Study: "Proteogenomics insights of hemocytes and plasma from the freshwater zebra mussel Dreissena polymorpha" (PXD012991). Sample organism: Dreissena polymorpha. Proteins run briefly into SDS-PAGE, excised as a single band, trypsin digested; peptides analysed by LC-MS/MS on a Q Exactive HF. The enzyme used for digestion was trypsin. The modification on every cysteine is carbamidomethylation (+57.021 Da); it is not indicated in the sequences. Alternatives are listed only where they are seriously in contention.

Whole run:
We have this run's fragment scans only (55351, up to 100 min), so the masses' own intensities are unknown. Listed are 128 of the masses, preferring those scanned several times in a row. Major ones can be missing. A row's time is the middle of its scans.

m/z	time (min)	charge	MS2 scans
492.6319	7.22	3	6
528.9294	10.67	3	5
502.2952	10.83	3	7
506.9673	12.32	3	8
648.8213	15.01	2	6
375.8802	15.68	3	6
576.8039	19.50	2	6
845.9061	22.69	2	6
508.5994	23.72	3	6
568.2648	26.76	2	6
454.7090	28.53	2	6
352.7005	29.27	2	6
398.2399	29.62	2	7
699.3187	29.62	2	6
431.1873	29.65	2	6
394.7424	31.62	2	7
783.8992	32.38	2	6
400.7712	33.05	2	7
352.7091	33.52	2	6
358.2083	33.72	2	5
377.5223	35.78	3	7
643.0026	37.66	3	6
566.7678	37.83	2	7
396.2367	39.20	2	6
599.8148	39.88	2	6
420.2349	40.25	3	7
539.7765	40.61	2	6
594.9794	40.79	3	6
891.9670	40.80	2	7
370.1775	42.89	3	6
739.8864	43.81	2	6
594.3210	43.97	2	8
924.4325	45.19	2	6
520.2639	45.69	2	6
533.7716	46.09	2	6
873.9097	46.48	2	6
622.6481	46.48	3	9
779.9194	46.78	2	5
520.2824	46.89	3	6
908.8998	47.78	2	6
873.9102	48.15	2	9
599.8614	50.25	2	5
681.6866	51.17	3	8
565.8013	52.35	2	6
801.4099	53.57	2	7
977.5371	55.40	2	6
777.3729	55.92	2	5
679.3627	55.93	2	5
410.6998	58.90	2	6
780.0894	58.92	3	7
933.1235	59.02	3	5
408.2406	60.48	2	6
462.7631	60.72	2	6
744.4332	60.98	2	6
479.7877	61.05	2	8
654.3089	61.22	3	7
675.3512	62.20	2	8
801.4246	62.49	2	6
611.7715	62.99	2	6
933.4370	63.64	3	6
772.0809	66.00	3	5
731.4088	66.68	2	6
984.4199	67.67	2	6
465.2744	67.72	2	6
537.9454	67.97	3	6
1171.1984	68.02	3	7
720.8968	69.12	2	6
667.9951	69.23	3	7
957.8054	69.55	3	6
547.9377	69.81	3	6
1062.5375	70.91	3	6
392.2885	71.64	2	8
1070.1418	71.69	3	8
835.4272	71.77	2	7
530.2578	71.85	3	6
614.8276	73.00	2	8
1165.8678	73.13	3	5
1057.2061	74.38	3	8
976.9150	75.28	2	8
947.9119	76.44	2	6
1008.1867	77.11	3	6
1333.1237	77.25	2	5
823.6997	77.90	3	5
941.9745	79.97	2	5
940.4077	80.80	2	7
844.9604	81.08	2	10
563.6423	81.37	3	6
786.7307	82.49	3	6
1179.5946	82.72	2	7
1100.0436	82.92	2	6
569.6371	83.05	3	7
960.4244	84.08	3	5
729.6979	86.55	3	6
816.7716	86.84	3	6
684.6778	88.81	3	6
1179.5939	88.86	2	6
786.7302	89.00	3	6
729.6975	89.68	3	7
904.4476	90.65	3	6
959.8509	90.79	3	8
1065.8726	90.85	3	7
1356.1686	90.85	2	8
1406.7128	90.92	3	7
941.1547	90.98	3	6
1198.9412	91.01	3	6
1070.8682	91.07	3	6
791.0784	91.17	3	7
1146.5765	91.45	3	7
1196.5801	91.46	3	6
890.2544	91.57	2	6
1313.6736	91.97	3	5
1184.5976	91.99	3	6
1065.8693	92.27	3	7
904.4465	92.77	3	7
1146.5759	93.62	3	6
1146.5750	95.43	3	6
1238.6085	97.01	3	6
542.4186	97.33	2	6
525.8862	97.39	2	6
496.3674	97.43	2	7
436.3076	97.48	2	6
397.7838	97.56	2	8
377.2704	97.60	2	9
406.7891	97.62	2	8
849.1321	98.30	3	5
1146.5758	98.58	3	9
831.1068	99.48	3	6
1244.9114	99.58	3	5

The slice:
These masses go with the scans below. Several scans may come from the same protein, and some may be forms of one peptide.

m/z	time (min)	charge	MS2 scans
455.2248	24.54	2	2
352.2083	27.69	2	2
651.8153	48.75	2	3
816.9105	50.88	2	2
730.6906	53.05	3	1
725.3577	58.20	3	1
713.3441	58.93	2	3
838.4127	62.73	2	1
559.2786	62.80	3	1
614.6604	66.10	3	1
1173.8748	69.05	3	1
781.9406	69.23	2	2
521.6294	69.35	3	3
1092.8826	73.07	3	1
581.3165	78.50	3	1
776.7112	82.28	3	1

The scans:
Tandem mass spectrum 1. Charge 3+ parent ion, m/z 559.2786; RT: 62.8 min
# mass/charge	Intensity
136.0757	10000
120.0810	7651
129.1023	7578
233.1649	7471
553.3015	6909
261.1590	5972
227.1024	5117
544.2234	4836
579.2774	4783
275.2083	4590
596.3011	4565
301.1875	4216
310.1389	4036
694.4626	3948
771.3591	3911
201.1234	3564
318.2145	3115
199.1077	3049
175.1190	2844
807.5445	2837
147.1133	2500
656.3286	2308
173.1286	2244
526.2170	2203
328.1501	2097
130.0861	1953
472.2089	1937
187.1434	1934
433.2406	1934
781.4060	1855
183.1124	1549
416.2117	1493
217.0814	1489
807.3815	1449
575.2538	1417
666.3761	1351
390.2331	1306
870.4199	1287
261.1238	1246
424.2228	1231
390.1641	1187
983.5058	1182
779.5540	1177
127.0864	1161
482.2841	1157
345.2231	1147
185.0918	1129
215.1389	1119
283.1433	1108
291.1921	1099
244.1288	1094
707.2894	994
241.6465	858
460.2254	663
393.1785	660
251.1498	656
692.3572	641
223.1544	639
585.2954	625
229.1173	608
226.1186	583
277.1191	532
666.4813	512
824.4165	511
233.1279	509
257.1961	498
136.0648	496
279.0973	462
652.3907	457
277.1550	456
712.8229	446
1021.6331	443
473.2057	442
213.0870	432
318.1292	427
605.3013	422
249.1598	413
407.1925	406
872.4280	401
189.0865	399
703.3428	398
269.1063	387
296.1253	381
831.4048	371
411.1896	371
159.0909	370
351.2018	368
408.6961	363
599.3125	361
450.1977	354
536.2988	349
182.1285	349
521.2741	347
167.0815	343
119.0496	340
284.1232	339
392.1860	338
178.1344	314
Explained peaks: -
Candidate peptides: no reliable match

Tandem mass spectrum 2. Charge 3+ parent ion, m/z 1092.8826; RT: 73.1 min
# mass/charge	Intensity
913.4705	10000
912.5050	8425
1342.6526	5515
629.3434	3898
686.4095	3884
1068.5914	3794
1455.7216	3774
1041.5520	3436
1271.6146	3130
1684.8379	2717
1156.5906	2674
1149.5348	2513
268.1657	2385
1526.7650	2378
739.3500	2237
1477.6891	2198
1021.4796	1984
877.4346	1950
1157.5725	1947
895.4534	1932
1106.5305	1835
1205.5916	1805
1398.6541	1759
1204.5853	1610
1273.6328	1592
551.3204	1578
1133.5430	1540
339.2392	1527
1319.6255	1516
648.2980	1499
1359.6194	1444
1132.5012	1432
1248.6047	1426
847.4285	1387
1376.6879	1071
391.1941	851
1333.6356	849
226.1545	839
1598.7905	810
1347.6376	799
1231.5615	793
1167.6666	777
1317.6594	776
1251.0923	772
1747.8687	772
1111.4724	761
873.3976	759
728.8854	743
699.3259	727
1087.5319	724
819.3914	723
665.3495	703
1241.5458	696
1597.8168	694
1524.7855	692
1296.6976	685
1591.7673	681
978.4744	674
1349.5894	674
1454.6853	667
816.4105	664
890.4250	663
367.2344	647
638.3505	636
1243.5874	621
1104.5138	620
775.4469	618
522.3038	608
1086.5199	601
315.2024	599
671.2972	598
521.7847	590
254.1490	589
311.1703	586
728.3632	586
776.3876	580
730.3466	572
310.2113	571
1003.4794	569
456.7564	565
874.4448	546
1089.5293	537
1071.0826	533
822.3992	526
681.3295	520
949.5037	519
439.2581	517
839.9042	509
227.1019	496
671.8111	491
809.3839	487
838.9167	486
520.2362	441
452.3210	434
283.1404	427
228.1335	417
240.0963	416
Explained peaks: 912.5050 -> y8 | 686.4095 -> y6 | 1068.5914 -> y10 | 877.4346 -> b8-H2O | 895.4534 -> b8 | 1133.5430 -> b22²⁺ | 1167.6666 -> y11 | 699.3259 -> b6 | 1296.6976 -> y12 | 456.7564 -> y8²⁺ | 1089.5293 -> b10-H2O | 681.3295 -> b6-H2O | 240.0963 -> b2-H2O
Candidate peptides:
1. EQSPKEPVPN(deam)VSDGTSVDLEVGVPEPLVETK - favoured, 80%
2. EQSPKEPVPNVSDGTSVDLEVGVPEPLVETK with an M+1 precursor - outside chance, 10%
A deamidated peptide is hard to tell from a heavier isotope of the unmodified one.

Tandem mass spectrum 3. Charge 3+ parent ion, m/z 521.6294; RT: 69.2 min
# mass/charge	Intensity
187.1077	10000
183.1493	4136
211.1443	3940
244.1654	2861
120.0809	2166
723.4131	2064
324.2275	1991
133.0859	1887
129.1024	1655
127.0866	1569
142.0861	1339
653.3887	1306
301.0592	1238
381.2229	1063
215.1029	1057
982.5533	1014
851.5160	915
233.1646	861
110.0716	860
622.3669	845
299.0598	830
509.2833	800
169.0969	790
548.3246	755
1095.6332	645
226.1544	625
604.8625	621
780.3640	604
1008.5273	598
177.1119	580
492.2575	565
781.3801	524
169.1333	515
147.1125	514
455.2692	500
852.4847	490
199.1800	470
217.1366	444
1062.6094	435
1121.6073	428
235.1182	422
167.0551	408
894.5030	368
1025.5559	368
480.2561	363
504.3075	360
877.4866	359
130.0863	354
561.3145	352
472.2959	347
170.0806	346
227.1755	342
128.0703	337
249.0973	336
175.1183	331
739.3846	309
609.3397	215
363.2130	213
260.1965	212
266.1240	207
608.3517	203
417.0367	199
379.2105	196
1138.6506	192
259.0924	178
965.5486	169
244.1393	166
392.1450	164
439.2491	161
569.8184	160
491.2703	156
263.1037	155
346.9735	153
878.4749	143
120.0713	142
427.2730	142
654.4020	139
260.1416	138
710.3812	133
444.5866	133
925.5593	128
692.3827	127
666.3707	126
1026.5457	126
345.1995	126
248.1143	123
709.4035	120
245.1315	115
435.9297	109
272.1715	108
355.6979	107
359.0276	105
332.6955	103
Explained peaks: -
Candidate peptides: unknown

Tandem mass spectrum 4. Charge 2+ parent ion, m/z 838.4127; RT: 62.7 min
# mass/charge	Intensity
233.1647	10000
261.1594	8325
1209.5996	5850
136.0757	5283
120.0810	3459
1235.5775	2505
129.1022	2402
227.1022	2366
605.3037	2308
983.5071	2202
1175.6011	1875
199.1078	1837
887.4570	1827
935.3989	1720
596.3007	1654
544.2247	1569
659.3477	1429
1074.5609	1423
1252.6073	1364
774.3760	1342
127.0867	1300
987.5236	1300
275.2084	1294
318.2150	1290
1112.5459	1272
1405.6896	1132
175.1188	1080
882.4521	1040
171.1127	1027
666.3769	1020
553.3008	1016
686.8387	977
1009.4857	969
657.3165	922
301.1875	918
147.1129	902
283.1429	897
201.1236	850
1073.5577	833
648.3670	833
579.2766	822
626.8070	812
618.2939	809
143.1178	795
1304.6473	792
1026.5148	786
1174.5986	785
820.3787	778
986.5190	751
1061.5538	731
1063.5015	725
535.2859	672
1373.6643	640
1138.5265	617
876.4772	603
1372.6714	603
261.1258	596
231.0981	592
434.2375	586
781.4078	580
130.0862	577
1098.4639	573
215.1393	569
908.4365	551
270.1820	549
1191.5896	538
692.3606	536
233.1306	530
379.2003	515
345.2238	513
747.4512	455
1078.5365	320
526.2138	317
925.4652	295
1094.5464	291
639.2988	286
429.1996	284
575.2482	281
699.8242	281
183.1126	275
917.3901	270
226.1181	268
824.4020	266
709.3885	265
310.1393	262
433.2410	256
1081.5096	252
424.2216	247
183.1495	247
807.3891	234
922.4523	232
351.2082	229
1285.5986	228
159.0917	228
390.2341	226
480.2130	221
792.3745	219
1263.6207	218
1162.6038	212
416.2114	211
Explained peaks: -
Candidate peptides: no reliable match

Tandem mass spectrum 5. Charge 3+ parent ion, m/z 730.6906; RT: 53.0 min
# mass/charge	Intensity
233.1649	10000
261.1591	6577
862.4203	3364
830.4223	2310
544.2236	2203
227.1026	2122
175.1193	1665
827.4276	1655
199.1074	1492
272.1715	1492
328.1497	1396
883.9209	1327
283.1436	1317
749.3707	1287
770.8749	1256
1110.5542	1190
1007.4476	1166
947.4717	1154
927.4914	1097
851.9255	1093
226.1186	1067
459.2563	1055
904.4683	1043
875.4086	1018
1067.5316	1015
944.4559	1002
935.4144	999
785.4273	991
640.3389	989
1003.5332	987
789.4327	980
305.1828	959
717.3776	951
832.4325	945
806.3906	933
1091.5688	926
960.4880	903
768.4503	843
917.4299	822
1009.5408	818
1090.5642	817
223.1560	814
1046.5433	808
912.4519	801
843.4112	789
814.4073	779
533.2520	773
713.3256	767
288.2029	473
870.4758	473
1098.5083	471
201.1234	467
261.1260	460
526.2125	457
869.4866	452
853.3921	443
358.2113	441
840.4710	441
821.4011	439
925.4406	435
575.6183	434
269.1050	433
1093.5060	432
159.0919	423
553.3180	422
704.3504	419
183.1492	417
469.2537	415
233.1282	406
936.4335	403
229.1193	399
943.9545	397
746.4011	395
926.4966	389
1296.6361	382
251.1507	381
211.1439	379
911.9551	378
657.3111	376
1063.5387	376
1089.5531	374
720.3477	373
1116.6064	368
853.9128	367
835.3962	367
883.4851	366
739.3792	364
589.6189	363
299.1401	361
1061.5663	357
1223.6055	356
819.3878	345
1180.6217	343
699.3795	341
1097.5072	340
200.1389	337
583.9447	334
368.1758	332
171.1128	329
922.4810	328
Explained peaks: 233.1649 -> a2 | 261.1591 -> b2 | 544.2236 -> int. PETTD | 175.1193 -> y1 | 272.1715 -> y2 | 328.1497 -> int. PET | 883.9209 -> y14²⁺ | 770.8749 -> y12²⁺ | 947.4717 -> y7 | 851.9255 -> y14-CH4SO²⁺ | 875.4086 -> y14-NH3²⁺ | 768.4503 -> y6-CH4SO | 1046.5433 -> y8-CH4SO | 533.2520 -> y4 | 1093.5060 -> y8-NH3 | 704.3504 -> y5 | 469.2537 -> y4-CH4SO | 657.3111 -> int. PETTDI | 720.3477 -> y11²⁺ | 835.3962 -> y13²⁺ | 589.6189 -> y14³⁺ | 1223.6055 -> y9
Candidate peptides:
1. IFYPETTDIYDKK(carb)NM(ox)PR - probable, 85%
2. something unlisted - outside chance, 15%

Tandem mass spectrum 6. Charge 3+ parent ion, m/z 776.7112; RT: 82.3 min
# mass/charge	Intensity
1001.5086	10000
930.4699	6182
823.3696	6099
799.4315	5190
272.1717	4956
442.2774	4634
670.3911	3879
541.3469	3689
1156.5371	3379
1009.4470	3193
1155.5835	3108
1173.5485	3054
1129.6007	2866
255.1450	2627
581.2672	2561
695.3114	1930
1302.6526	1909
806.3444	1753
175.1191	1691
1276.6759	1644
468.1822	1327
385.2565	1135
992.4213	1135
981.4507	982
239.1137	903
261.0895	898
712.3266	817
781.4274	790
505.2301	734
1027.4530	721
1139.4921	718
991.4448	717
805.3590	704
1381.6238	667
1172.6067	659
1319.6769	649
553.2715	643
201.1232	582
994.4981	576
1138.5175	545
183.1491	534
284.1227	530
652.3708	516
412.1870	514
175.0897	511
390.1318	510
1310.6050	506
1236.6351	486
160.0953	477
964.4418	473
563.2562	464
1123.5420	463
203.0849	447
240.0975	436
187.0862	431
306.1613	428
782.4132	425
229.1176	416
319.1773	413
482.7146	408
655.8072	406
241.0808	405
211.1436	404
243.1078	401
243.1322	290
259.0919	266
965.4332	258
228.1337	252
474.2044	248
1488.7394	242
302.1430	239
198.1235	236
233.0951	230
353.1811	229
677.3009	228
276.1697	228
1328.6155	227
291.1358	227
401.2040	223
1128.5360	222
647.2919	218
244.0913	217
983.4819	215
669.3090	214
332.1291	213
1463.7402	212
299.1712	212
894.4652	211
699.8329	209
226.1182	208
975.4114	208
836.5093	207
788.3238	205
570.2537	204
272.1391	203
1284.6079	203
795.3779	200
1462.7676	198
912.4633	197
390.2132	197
Explained peaks: 1001.5086 -> y9 | 930.4699 -> y8 | 823.3696 -> b7 | 799.4315 -> y7 | 272.1717 -> y2 | 442.2774 -> y4 | 670.3911 -> y6 | 541.3469 -> y5 | 1009.4470 -> b8 | 1155.5835 -> y10-NH3 | 255.1450 -> y2-NH3 | 581.2672 -> b5 | 695.3114 -> b6 | 1302.6526 -> y11-NH3 | 806.3444 -> b7-NH3 | 175.1191 -> y1 | 468.1822 -> b4 | 385.2565 -> y3 | 992.4213 -> b8-NH3 | 981.4507 -> a8 | 239.1137 -> b2 | 261.0895 -> int. ME | 781.4274 -> y7-H2O | 505.2301 -> b8²⁺ | 1139.4921 -> b9-NH3 | 991.4448 -> b8-H2O | 805.3590 -> b7-H2O | 1381.6238 -> b11-NH3 | 1172.6067 -> y10 | 1319.6769 -> y11 | 553.2715 -> a5 | 201.1232 -> int. EV-CO | 1138.5175 -> b9-H2O | 183.1491 -> int. LP-CO | 652.3708 -> y6-H2O | 412.1870 -> b7²⁺ | 175.0897 -> int. AM-CO | 390.1318 -> int. MEE | 1310.6050 -> b10-NH3 | 563.2562 -> b5-H2O | 203.0849 -> int. AM | 782.4132 -> y7-NH3 | 229.1176 -> int. EV | 319.1773 -> int. FK(carb) | 655.8072 -> b10-NH3²⁺ | 241.0808 -> int. EE-H2O | 211.1436 -> int. LP | 243.1078 -> int. NQ | 259.0919 -> int. EE | 228.1337 -> int. NL | 1488.7394 -> y12-NH3 | 233.0951 -> int. ME-CO | 677.3009 -> b6-H2O | 291.1358 -> b5²⁺ | 332.1291 -> int. AME | 699.8329 -> b11²⁺ | 570.2537 -> b9-NH3²⁺ | 795.3779 -> a7 | 912.4633 -> y8-H2O | 390.2132 -> int. FK(carb)A
Candidate peptides:
1. HTDNLNQWFK(carb)AMEEVGLPR - probable, 90%

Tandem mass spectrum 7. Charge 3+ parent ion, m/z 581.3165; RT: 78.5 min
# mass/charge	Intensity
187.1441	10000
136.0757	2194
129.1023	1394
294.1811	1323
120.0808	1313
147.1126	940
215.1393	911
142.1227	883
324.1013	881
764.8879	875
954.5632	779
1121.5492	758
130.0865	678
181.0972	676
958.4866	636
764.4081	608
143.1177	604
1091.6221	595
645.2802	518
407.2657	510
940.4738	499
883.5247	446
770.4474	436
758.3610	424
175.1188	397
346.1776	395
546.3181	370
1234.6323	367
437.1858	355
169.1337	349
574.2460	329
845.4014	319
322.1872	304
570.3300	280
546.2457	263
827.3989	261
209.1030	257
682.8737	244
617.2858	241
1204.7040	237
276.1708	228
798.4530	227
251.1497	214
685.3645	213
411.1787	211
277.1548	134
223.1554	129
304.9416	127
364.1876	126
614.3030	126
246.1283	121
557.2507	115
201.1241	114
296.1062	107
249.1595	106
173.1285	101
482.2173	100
Explained peaks: 187.1441 -> a2 | 136.0757 -> Imm-Y | 129.1023 -> y1-H2O | 294.1811 -> y2 | 120.0808 -> Imm-F | 147.1126 -> y1 | 215.1393 -> b2 | 324.1013 -> int. YC | 954.5632 -> y8 | 130.0865 -> y1-NH3 | 764.4081 -> y12²⁺ | 1091.6221 -> y9 | 407.2657 -> y3 | 883.5247 -> y7 | 770.4474 -> y6 | 346.1776 -> int. SLY-H2O | 546.3181 -> y9²⁺ | 437.1858 -> int. IYC | 574.2460 -> int. YCLH | 322.1872 -> int. LHA | 570.3300 -> y4 | 209.1030 -> int. HA | 682.8737 -> y11²⁺ | 1204.7040 -> y10 | 276.1708 -> y2-H2O | 251.1497 -> int. LH | 411.1787 -> int. CLH | 277.1548 -> y2-NH3 | 223.1554 -> int. LH-CO | 364.1876 -> int. SLY | 201.1241 -> int. LS | 296.1062 -> int. YC-CO | 173.1285 -> int. LS-CO | 482.2173 -> int. CLHA
Candidate peptides:
1. TIYCLHALSLYLFK - secure, 99%

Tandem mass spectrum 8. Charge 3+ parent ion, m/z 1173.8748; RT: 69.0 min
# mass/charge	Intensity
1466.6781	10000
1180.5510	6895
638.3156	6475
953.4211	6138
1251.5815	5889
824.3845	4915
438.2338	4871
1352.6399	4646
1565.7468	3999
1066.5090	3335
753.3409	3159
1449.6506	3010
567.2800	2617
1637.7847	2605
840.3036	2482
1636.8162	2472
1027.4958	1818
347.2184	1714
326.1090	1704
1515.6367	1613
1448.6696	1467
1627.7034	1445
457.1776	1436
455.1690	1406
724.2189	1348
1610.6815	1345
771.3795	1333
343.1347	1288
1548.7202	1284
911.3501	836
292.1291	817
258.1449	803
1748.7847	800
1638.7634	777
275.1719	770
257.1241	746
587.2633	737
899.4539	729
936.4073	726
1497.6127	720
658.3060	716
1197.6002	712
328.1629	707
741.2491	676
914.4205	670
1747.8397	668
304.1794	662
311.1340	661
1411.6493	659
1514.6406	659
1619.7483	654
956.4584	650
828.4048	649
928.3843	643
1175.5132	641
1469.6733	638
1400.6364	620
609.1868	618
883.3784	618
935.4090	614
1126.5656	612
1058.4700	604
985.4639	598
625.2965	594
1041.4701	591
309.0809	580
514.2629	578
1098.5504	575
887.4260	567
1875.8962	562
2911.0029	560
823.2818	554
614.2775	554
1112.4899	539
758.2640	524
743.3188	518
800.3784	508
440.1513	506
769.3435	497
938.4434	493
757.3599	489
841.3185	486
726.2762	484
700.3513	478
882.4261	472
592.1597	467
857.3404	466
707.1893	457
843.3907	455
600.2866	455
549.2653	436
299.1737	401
Explained peaks: 1466.6781 -> y13 | 1180.5510 -> y10 | 638.3156 -> y5 | 953.4211 -> y8 | 1251.5815 -> y11 | 824.3845 -> y7 | 438.2338 -> y3 | 1352.6399 -> y12 | 1565.7468 -> y14 | 1066.5090 -> y9 | 753.3409 -> y6 | 1449.6506 -> y13-NH3 | 567.2800 -> y4 | 1637.7847 -> y30-NH3²⁺ | 840.3036 -> b8-NH3 | 326.1090 -> b3-NH3 | 1448.6696 -> y13-H2O | 1627.7034 -> b15 | 457.1776 -> b4 | 1610.6815 -> b15-NH3 | 343.1347 -> b3 | 1548.7202 -> y14-NH3 | 911.3501 -> b9-NH3 | 292.1291 -> int. YQ | 258.1449 -> y2-NH3 | 275.1719 -> y2 | 257.1241 -> int. QQ | 936.4073 -> y8-NH3 | 1497.6127 -> b14-NH3 | 328.1629 -> int. QQA | 741.2491 -> b7-NH3 | 1747.8397 -> y16-NH3 | 1514.6406 -> b14 | 1619.7483 -> y15-NH3 | 928.3843 -> b9 | 935.4090 -> y8-H2O | 1041.4701 -> b10 | 1875.8962 -> y17-NH3 | 758.2640 -> b7 | 440.1513 -> b4-NH3 | 938.4434 -> y17-NH3²⁺ | 857.3404 -> b8 | 549.2653 -> y4-H2O | 299.1737 -> int. QAV
Candidate peptides:
1. NNNNGEDVALDKDDIQQAVNTANLEADAEYQK - secure, 99%

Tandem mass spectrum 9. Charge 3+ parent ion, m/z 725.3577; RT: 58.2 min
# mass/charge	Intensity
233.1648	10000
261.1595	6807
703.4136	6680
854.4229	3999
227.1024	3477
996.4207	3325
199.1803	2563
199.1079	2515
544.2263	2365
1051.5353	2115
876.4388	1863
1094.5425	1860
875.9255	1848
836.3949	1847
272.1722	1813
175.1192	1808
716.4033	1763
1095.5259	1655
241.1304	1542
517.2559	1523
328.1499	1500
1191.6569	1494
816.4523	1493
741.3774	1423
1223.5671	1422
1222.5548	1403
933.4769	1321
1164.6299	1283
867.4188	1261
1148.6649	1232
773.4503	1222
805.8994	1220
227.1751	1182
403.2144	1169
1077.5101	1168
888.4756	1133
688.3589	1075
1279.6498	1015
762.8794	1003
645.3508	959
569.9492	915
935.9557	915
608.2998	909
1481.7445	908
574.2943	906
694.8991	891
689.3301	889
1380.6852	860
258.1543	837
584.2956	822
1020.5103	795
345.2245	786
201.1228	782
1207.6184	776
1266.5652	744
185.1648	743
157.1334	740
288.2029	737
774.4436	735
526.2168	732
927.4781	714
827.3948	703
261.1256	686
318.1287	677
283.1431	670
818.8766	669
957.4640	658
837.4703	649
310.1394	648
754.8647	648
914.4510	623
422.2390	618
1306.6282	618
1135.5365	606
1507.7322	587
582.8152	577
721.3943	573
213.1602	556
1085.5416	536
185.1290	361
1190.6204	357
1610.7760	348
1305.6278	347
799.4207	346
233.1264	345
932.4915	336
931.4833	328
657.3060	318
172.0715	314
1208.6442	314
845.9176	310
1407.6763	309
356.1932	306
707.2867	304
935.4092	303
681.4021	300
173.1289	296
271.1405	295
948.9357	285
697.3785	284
Explained peaks: -
Candidate peptides: no reliable match

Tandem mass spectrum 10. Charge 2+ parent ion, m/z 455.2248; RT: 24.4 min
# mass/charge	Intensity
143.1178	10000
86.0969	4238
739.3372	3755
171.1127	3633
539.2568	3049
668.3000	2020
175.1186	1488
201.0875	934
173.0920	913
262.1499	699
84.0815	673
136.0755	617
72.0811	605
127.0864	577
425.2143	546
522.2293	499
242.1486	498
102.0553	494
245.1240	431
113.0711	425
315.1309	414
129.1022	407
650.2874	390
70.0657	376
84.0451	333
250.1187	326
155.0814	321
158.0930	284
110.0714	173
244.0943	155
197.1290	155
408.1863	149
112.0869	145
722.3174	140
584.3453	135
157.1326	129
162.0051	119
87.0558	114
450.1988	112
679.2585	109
Explained peaks: 143.1178 -> a2 | 86.0969 -> Imm-L/I | 739.3372 -> y6 | 171.1127 -> b2 | 539.2568 -> y4 | 668.3000 -> y5 | 175.1186 -> y1 | 201.0875 -> int. AE | 173.0920 -> int. AE-CO | 262.1499 -> y2 | 136.0755 -> Imm-Y | 425.2143 -> y3 | 522.2293 -> y4-NH3 | 242.1486 -> b3 | 102.0553 -> Imm-E | 245.1240 -> y2-NH3 | 315.1309 -> int. AEN | 650.2874 -> y5-H2O | 84.0451 -> Imm-E-H2O | 158.0930 -> y1-NH3 | 244.0943 -> int. EN | 408.1863 -> y3-NH3 | 112.0869 -> Imm-R-NH3 | 87.0558 -> Imm-N
Candidate peptides:
1. GLAENYSR - secure, 99%

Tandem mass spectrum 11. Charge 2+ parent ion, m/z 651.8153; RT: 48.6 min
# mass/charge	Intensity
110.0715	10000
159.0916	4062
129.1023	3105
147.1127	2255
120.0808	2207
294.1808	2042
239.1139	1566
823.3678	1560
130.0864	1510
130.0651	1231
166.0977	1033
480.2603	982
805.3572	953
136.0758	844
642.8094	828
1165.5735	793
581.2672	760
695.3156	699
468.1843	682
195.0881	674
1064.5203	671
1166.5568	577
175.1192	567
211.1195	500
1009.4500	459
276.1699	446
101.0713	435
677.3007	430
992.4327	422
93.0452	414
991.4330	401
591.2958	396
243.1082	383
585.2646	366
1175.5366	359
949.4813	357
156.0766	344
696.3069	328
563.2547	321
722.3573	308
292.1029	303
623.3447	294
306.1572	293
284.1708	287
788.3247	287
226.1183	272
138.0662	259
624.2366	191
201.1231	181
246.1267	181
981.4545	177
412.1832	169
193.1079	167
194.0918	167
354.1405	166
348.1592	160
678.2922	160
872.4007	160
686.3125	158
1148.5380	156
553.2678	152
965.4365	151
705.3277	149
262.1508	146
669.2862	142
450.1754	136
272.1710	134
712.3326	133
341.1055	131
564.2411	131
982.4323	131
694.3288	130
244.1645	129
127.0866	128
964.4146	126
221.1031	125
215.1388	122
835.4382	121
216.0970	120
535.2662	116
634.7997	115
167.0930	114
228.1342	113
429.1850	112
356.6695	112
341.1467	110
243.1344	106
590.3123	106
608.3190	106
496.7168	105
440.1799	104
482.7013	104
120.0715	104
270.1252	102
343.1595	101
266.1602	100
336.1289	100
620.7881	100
Relative to scan 6, this peptide measures about 1025.50 Da lighter. Recurring here: that scan's b2, b4, b5, b6, b7, b7²⁺ and b8. Shifted by that mass: scan 6's y10 to 147.1127 (y1 here), y11 to 294.1808 (y2 here).
Explained peaks: 110.0715 -> Imm-H | 159.0916 -> Imm-W | 129.1023 -> y1-H2O | 147.1127 -> y1 | 120.0808 -> Imm-F | 294.1808 -> y2 | 239.1139 -> b2 | 823.3678 -> b7 | 130.0864 -> y1-NH3 | 480.2603 -> y3 | 805.3572 -> b7-H2O | 642.8094 -> parent-H2O²⁺ | 1165.5735 -> y9 | 581.2672 -> b5 | 695.3156 -> b6 | 468.1843 -> b4 | 1064.5203 -> y8 | 211.1195 -> a2 | 1009.4500 -> b8 | 276.1699 -> y2-H2O | 101.0713 -> Imm-Q | 677.3007 -> b6-H2O | 992.4327 -> b8-H2O+i | 991.4330 -> b8-H2O | 591.2958 -> y4-NH3 | 243.1082 -> int. NQ | 949.4813 -> y7 | 563.2547 -> b5-H2O | 722.3573 -> y5 | 981.4545 -> a8 | 412.1832 -> b7²⁺ | 354.1405 -> b3 | 348.1592 -> b6²⁺ | 1148.5380 -> y9-NH3 | 705.3277 -> y5-NH3 | 450.1754 -> b4-H2O | 564.2411 -> b5-NH3 | 221.1031 -> b2-H2O | 835.4382 -> y6 | 228.1342 -> int. NL | 429.1850 -> int. NQW | 590.3123 -> y4-H2O | 608.3190 -> y4 | 496.7168 -> b8-NH3²⁺ | 343.1595 -> int. DNL | 336.1289 -> b3-H2O
Candidate peptides:
1. HTDNLNQWFK - secure, 99%

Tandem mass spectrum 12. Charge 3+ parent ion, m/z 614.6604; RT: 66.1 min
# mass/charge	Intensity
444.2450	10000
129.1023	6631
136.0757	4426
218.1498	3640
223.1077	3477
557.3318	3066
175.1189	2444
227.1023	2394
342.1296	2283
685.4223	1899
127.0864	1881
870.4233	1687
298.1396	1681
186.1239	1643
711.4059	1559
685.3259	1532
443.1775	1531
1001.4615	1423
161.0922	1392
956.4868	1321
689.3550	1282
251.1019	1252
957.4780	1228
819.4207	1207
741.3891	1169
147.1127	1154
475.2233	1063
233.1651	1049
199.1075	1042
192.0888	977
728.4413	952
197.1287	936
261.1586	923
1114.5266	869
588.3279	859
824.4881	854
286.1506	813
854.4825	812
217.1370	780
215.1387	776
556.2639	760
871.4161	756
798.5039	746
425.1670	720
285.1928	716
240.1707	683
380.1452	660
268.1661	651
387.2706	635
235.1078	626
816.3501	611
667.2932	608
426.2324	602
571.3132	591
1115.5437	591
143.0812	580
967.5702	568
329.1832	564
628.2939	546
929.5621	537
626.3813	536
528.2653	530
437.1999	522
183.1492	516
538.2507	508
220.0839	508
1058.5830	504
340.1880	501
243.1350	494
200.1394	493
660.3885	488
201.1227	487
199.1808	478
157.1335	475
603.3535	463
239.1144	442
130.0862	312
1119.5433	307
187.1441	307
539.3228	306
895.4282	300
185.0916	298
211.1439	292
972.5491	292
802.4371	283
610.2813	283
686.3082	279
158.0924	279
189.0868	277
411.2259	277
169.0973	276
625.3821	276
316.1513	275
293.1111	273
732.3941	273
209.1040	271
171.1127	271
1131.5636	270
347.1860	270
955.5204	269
Explained peaks: 444.2450 -> y4 | 129.1023 -> y1-H2O | 218.1498 -> y2 | 557.3318 -> y5 | 342.1296 -> int. PED | 870.4233 -> b8 | 298.1396 -> int. PEA | 186.1239 -> b2 | 711.4059 -> y6-NH3 | 443.1775 -> int. PEDT | 1001.4615 -> b9 | 741.3891 -> b7 | 147.1127 -> y1 | 475.2233 -> int. TLEM | 728.4413 -> y6 | 1114.5266 -> b10 | 824.4881 -> y7-NH3 | 556.2639 -> int. PEDTL | 426.2324 -> y4-H2O | 329.1832 -> y3-H2O | 628.2939 -> b6 | 340.1880 -> int. LPE | 200.1394 -> y2-H2O | 201.1227 -> y2-NH3 | 130.0862 -> y1-NH3 | 539.3228 -> y5-H2O | 972.5491 -> y8 | 610.2813 -> b6-H2O | 411.2259 -> int. LPEA | 169.0973 -> b2-NH3 | 347.1860 -> y3 | 955.5204 -> y8-NH3
Candidate peptides:
1. GKPEDTLEMLK(carb)LPEAK - probable, 90%

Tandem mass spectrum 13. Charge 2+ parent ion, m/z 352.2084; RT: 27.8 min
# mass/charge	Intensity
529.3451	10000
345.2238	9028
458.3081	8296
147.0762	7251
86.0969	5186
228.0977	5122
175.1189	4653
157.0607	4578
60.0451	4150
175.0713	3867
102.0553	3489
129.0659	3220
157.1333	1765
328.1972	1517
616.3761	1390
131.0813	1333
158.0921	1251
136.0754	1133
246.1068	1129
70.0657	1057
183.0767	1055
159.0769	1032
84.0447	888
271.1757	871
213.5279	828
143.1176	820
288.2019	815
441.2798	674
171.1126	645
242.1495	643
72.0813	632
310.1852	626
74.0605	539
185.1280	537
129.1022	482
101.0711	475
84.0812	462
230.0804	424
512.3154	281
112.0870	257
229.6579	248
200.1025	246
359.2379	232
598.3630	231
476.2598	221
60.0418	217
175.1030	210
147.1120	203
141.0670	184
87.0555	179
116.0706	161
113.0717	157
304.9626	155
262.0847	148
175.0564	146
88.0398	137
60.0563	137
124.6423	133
Explained peaks: 529.3451 -> y5 | 345.2238 -> y3 | 458.3081 -> y4 | 147.0762 -> a2 | 86.0969 -> Imm-L/I | 228.0977 -> b3-H2O | 175.1189 -> y1 | 157.0607 -> b2-H2O | 60.0451 -> a1 | 175.0713 -> b2 | 157.1333 -> int. AL-CO | 328.1972 -> y3-NH3 | 616.3761 -> y6 | 131.0813 -> int. SA-CO | 158.0921 -> y1-NH3 | 246.1068 -> b3 | 159.0769 -> int. SA | 271.1757 -> y2-NH3 | 143.1176 -> int. LG-CO | 288.2019 -> y2 | 441.2798 -> y4-NH3 | 171.1126 -> int. LG | 242.1495 -> int. ALG | 185.1280 -> int. AL | 512.3154 -> y5-NH3 | 112.0870 -> Imm-R-NH3 | 229.6579 -> y4²⁺ | 598.3630 -> y6-H2O | 141.0670 -> int. SA-H2O
Candidate peptides:
1. SSALGIR - secure, 99%

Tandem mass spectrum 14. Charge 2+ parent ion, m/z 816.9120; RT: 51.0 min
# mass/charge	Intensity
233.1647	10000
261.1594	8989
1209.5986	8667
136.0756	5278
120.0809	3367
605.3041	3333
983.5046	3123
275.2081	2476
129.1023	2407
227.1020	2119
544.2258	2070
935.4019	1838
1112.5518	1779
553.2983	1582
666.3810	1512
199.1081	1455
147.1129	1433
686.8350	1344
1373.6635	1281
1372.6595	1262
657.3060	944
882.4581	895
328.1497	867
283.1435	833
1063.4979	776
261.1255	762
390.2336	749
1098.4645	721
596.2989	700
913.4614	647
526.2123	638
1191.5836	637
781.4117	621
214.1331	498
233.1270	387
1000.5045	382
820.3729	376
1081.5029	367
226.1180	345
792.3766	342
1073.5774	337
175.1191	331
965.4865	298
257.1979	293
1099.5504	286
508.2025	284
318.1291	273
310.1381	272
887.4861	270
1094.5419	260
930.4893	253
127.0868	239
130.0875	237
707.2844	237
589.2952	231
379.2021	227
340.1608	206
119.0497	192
Against scan 5, this peptide measures about 557.24 Da lighter. Shared peaks include scan 5's b2. Moved by the same mass, divided by the ion's charge: scan 5's y5 to 147.1129 (y1 here), y7 to 390.2336 (y3 here), y9 to 666.3810 (y5 here), y14²⁺ to 605.3041 (y10²⁺ here).
Explained peaks: 233.1647 -> a2 | 261.1594 -> b2 | 1209.5986 -> y10 | 136.0756 -> Imm-Y | 120.0809 -> Imm-F | 605.3041 -> y10²⁺ | 983.5046 -> y8 | 275.2081 -> y2 | 129.1023 -> y1-H2O | 227.1020 -> int. PE | 544.2258 -> int. PETTD | 1112.5518 -> y9 | 553.2983 -> y4 | 666.3810 -> y5 | 199.1081 -> int. PE-CO | 147.1129 -> y1 | 686.8350 -> y11²⁺ | 1373.6635 -> y11+i | 1372.6595 -> y11 | 657.3060 -> int. PETTDI | 882.4581 -> y7 | 328.1497 -> int. PET | 261.1255 -> int. YP | 390.2336 -> y3 | 596.2989 -> y10-H2O²⁺ | 1191.5836 -> y10-H2O | 781.4117 -> y6 | 233.1270 -> int. YP-CO | 965.4865 -> y8-H2O | 257.1979 -> y2-H2O | 318.1291 -> int. TTD | 310.1381 -> int. PET-H2O | 1094.5419 -> y9-H2O | 130.0875 -> y1-NH3
Candidate peptides:
1. IFYPETTDIYDKK - secure, 99%

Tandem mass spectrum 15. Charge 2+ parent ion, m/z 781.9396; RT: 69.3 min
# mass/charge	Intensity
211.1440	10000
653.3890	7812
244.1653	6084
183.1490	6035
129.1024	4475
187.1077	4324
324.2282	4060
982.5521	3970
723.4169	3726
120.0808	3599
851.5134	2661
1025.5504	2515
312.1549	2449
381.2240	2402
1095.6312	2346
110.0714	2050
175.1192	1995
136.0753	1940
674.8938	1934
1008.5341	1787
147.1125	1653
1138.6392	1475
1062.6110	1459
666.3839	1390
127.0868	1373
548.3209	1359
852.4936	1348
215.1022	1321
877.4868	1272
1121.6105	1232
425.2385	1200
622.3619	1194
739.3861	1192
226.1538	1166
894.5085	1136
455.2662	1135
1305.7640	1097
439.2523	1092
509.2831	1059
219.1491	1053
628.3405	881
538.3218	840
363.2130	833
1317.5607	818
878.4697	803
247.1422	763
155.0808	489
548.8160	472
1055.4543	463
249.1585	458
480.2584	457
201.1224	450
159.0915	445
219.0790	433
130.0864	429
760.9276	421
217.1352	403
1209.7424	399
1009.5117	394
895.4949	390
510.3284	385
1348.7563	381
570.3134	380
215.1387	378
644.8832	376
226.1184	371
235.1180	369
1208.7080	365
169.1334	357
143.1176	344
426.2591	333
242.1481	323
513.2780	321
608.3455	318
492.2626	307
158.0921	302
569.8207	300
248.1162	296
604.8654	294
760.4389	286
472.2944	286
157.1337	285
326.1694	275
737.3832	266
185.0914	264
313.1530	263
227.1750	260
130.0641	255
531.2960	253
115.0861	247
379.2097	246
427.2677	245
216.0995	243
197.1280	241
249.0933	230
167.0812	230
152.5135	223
Explained peaks: 244.1653 -> y2 | 129.1024 -> y1-H2O | 187.1077 -> a2 | 324.2282 -> int. PLL | 723.4169 -> y6 | 1025.5504 -> y8 | 312.1549 -> b3 | 381.2240 -> y3 | 110.0714 -> Imm-H | 674.8938 -> y11²⁺ | 1008.5341 -> y8-NH3 | 147.1125 -> y1 | 1138.6392 -> y9 | 666.3839 -> y11-NH3²⁺ | 215.1022 -> b2 | 877.4868 -> y7-NH3 | 1121.6105 -> y9-NH3 | 425.2385 -> b4 | 622.3619 -> y5 | 226.1538 -> y2-H2O | 894.5085 -> y7 | 455.2662 -> int. PLLM | 439.2523 -> y7-NH3²⁺ | 509.2831 -> y4 | 538.3218 -> b5 | 363.2130 -> y3-H2O | 480.2584 -> int. TLQH | 130.0864 -> y1-NH3 | 510.3284 -> a5 | 1348.7563 -> y11 | 513.2780 -> y8²⁺ | 492.2626 -> y4-NH3 | 569.8207 -> y9²⁺ | 379.2097 -> int. LQH
Candidate peptides:
1. DVPLLMK(carb)TLQHPK - probable, 90%

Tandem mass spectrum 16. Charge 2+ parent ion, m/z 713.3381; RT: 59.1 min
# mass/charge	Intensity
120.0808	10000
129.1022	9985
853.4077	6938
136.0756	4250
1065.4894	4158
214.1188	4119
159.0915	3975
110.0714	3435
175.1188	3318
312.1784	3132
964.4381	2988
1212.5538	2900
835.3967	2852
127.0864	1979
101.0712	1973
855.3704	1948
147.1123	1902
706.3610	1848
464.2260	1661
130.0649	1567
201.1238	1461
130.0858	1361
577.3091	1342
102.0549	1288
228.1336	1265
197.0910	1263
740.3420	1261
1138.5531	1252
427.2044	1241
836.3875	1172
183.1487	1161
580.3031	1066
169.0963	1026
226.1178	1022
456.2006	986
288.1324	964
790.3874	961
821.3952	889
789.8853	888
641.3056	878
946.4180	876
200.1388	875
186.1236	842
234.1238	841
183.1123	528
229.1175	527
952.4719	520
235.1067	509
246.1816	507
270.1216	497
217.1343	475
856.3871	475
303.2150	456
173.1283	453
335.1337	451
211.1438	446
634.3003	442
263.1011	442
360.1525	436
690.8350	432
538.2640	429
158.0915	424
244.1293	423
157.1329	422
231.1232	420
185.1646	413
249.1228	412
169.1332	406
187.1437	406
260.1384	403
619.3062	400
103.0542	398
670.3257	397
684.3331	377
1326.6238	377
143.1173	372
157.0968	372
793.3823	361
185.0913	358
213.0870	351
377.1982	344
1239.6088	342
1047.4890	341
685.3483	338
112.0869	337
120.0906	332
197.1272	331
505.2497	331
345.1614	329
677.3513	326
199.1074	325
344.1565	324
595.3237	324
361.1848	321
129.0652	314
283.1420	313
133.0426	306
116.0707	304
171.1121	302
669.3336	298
Explained peaks: 120.0808 -> Imm-F | 1065.4894 -> y9 | 214.1188 -> b2 | 175.1188 -> y1 | 964.4381 -> y8 | 1212.5538 -> y10 | 835.3967 -> y7 | 706.3610 -> y6 | 464.2260 -> y4 | 577.3091 -> y5 | 102.0549 -> Imm-E | 197.0910 -> b2-NH3 | 946.4180 -> y8-H2O | 186.1236 -> a2 | 158.0915 -> y1-NH3 | 1326.6238 -> y11 | 377.1982 -> y3 | 1047.4890 -> y9-H2O | 112.0869 -> Imm-R-NH3 | 345.1614 -> y6-NH3²⁺ | 344.1565 -> b3-NH3 | 361.1848 -> b3
Candidate peptides:
1. VNFTEEEISAMR - secure, 99%
Likely co-fragmented peptide: WTWVPNHWSGR, charge 2, m/z 713.34; its peaks: 288.1324 -> b2 | 505.2497 -> y4 | 853.4077 -> y7 | 952.4719 -> y8 | 1138.5531 -> y9 | 1239.6088 -> y10

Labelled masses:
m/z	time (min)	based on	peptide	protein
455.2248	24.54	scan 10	GLAENYSR	Ras GTPase-activating-like protein IQGAP1 (A0A9D4K591)
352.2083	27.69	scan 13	SSALGIR	Ras GTPase-activating-like protein IQGAP1 (A0A9D4K591)
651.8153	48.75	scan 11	HTDNLNQWFK	Ras GTPase-activating-like protein IQGAP1 (A0A9D4K591)
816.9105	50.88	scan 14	IFYPETTDIYDKK	Ras GTPase-activating-like protein IQGAP1 (A0A9D4K591)
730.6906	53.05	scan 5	IFYPETTDIYDKK(carb)NM(ox)PR	Ras GTPase-activating-like protein IQGAP1 (A0A9D4K591)
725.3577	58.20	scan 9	unknown	-
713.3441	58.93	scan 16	VNFTEEEISAMR	Ras GTPase-activating-like protein IQGAP1 (A0A9D4K591)
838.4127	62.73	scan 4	unknown	-
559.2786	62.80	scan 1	unknown	-
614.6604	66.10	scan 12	GKPEDTLEMLK(carb)LPEAK	Ras GTPase-activating-like protein IQGAP1 (A0A9D4K591)
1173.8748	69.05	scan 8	NNNNGEDVALDKDDIQQAVNTANLEADAEYQK	Ras GTPase-activating-like protein IQGAP1 (A0A9D4K591)
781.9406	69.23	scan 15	DVPLLMK(carb)TLQHPK	Ras GTPase-activating-like protein IQGAP1 (A0A9D4K591)
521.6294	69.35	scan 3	unknown	-
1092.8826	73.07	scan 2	EQSPKEPVPN(deam)VSDGTSVDLEVGVPEPLVETK (uncertain)	Ras GTPase-activating-like protein IQGAP1 (A0A9D4K591)
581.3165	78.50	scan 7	TIYCLHALSLYLFK	Ras GTPase-activating-like protein IQGAP1 (A0A9D4K591)
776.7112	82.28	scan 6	HTDNLNQWFK(carb)AMEEVGLPR	Ras GTPase-activating-like protein IQGAP1 (A0A9D4K591)

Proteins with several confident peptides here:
- Scans 2, 5, 6, 7, 8, 10, 11, 12, 13, 14, 15 and 16: 12 peptides of Ras GTPase-activating-like protein IQGAP1 (DPMN_106592, A0A9D4K591). These scans cover residues 29-59, 230-279, 293-304, 371-378, 451-457, 480-511, 526-538 and 674-689 of its 1609 residues.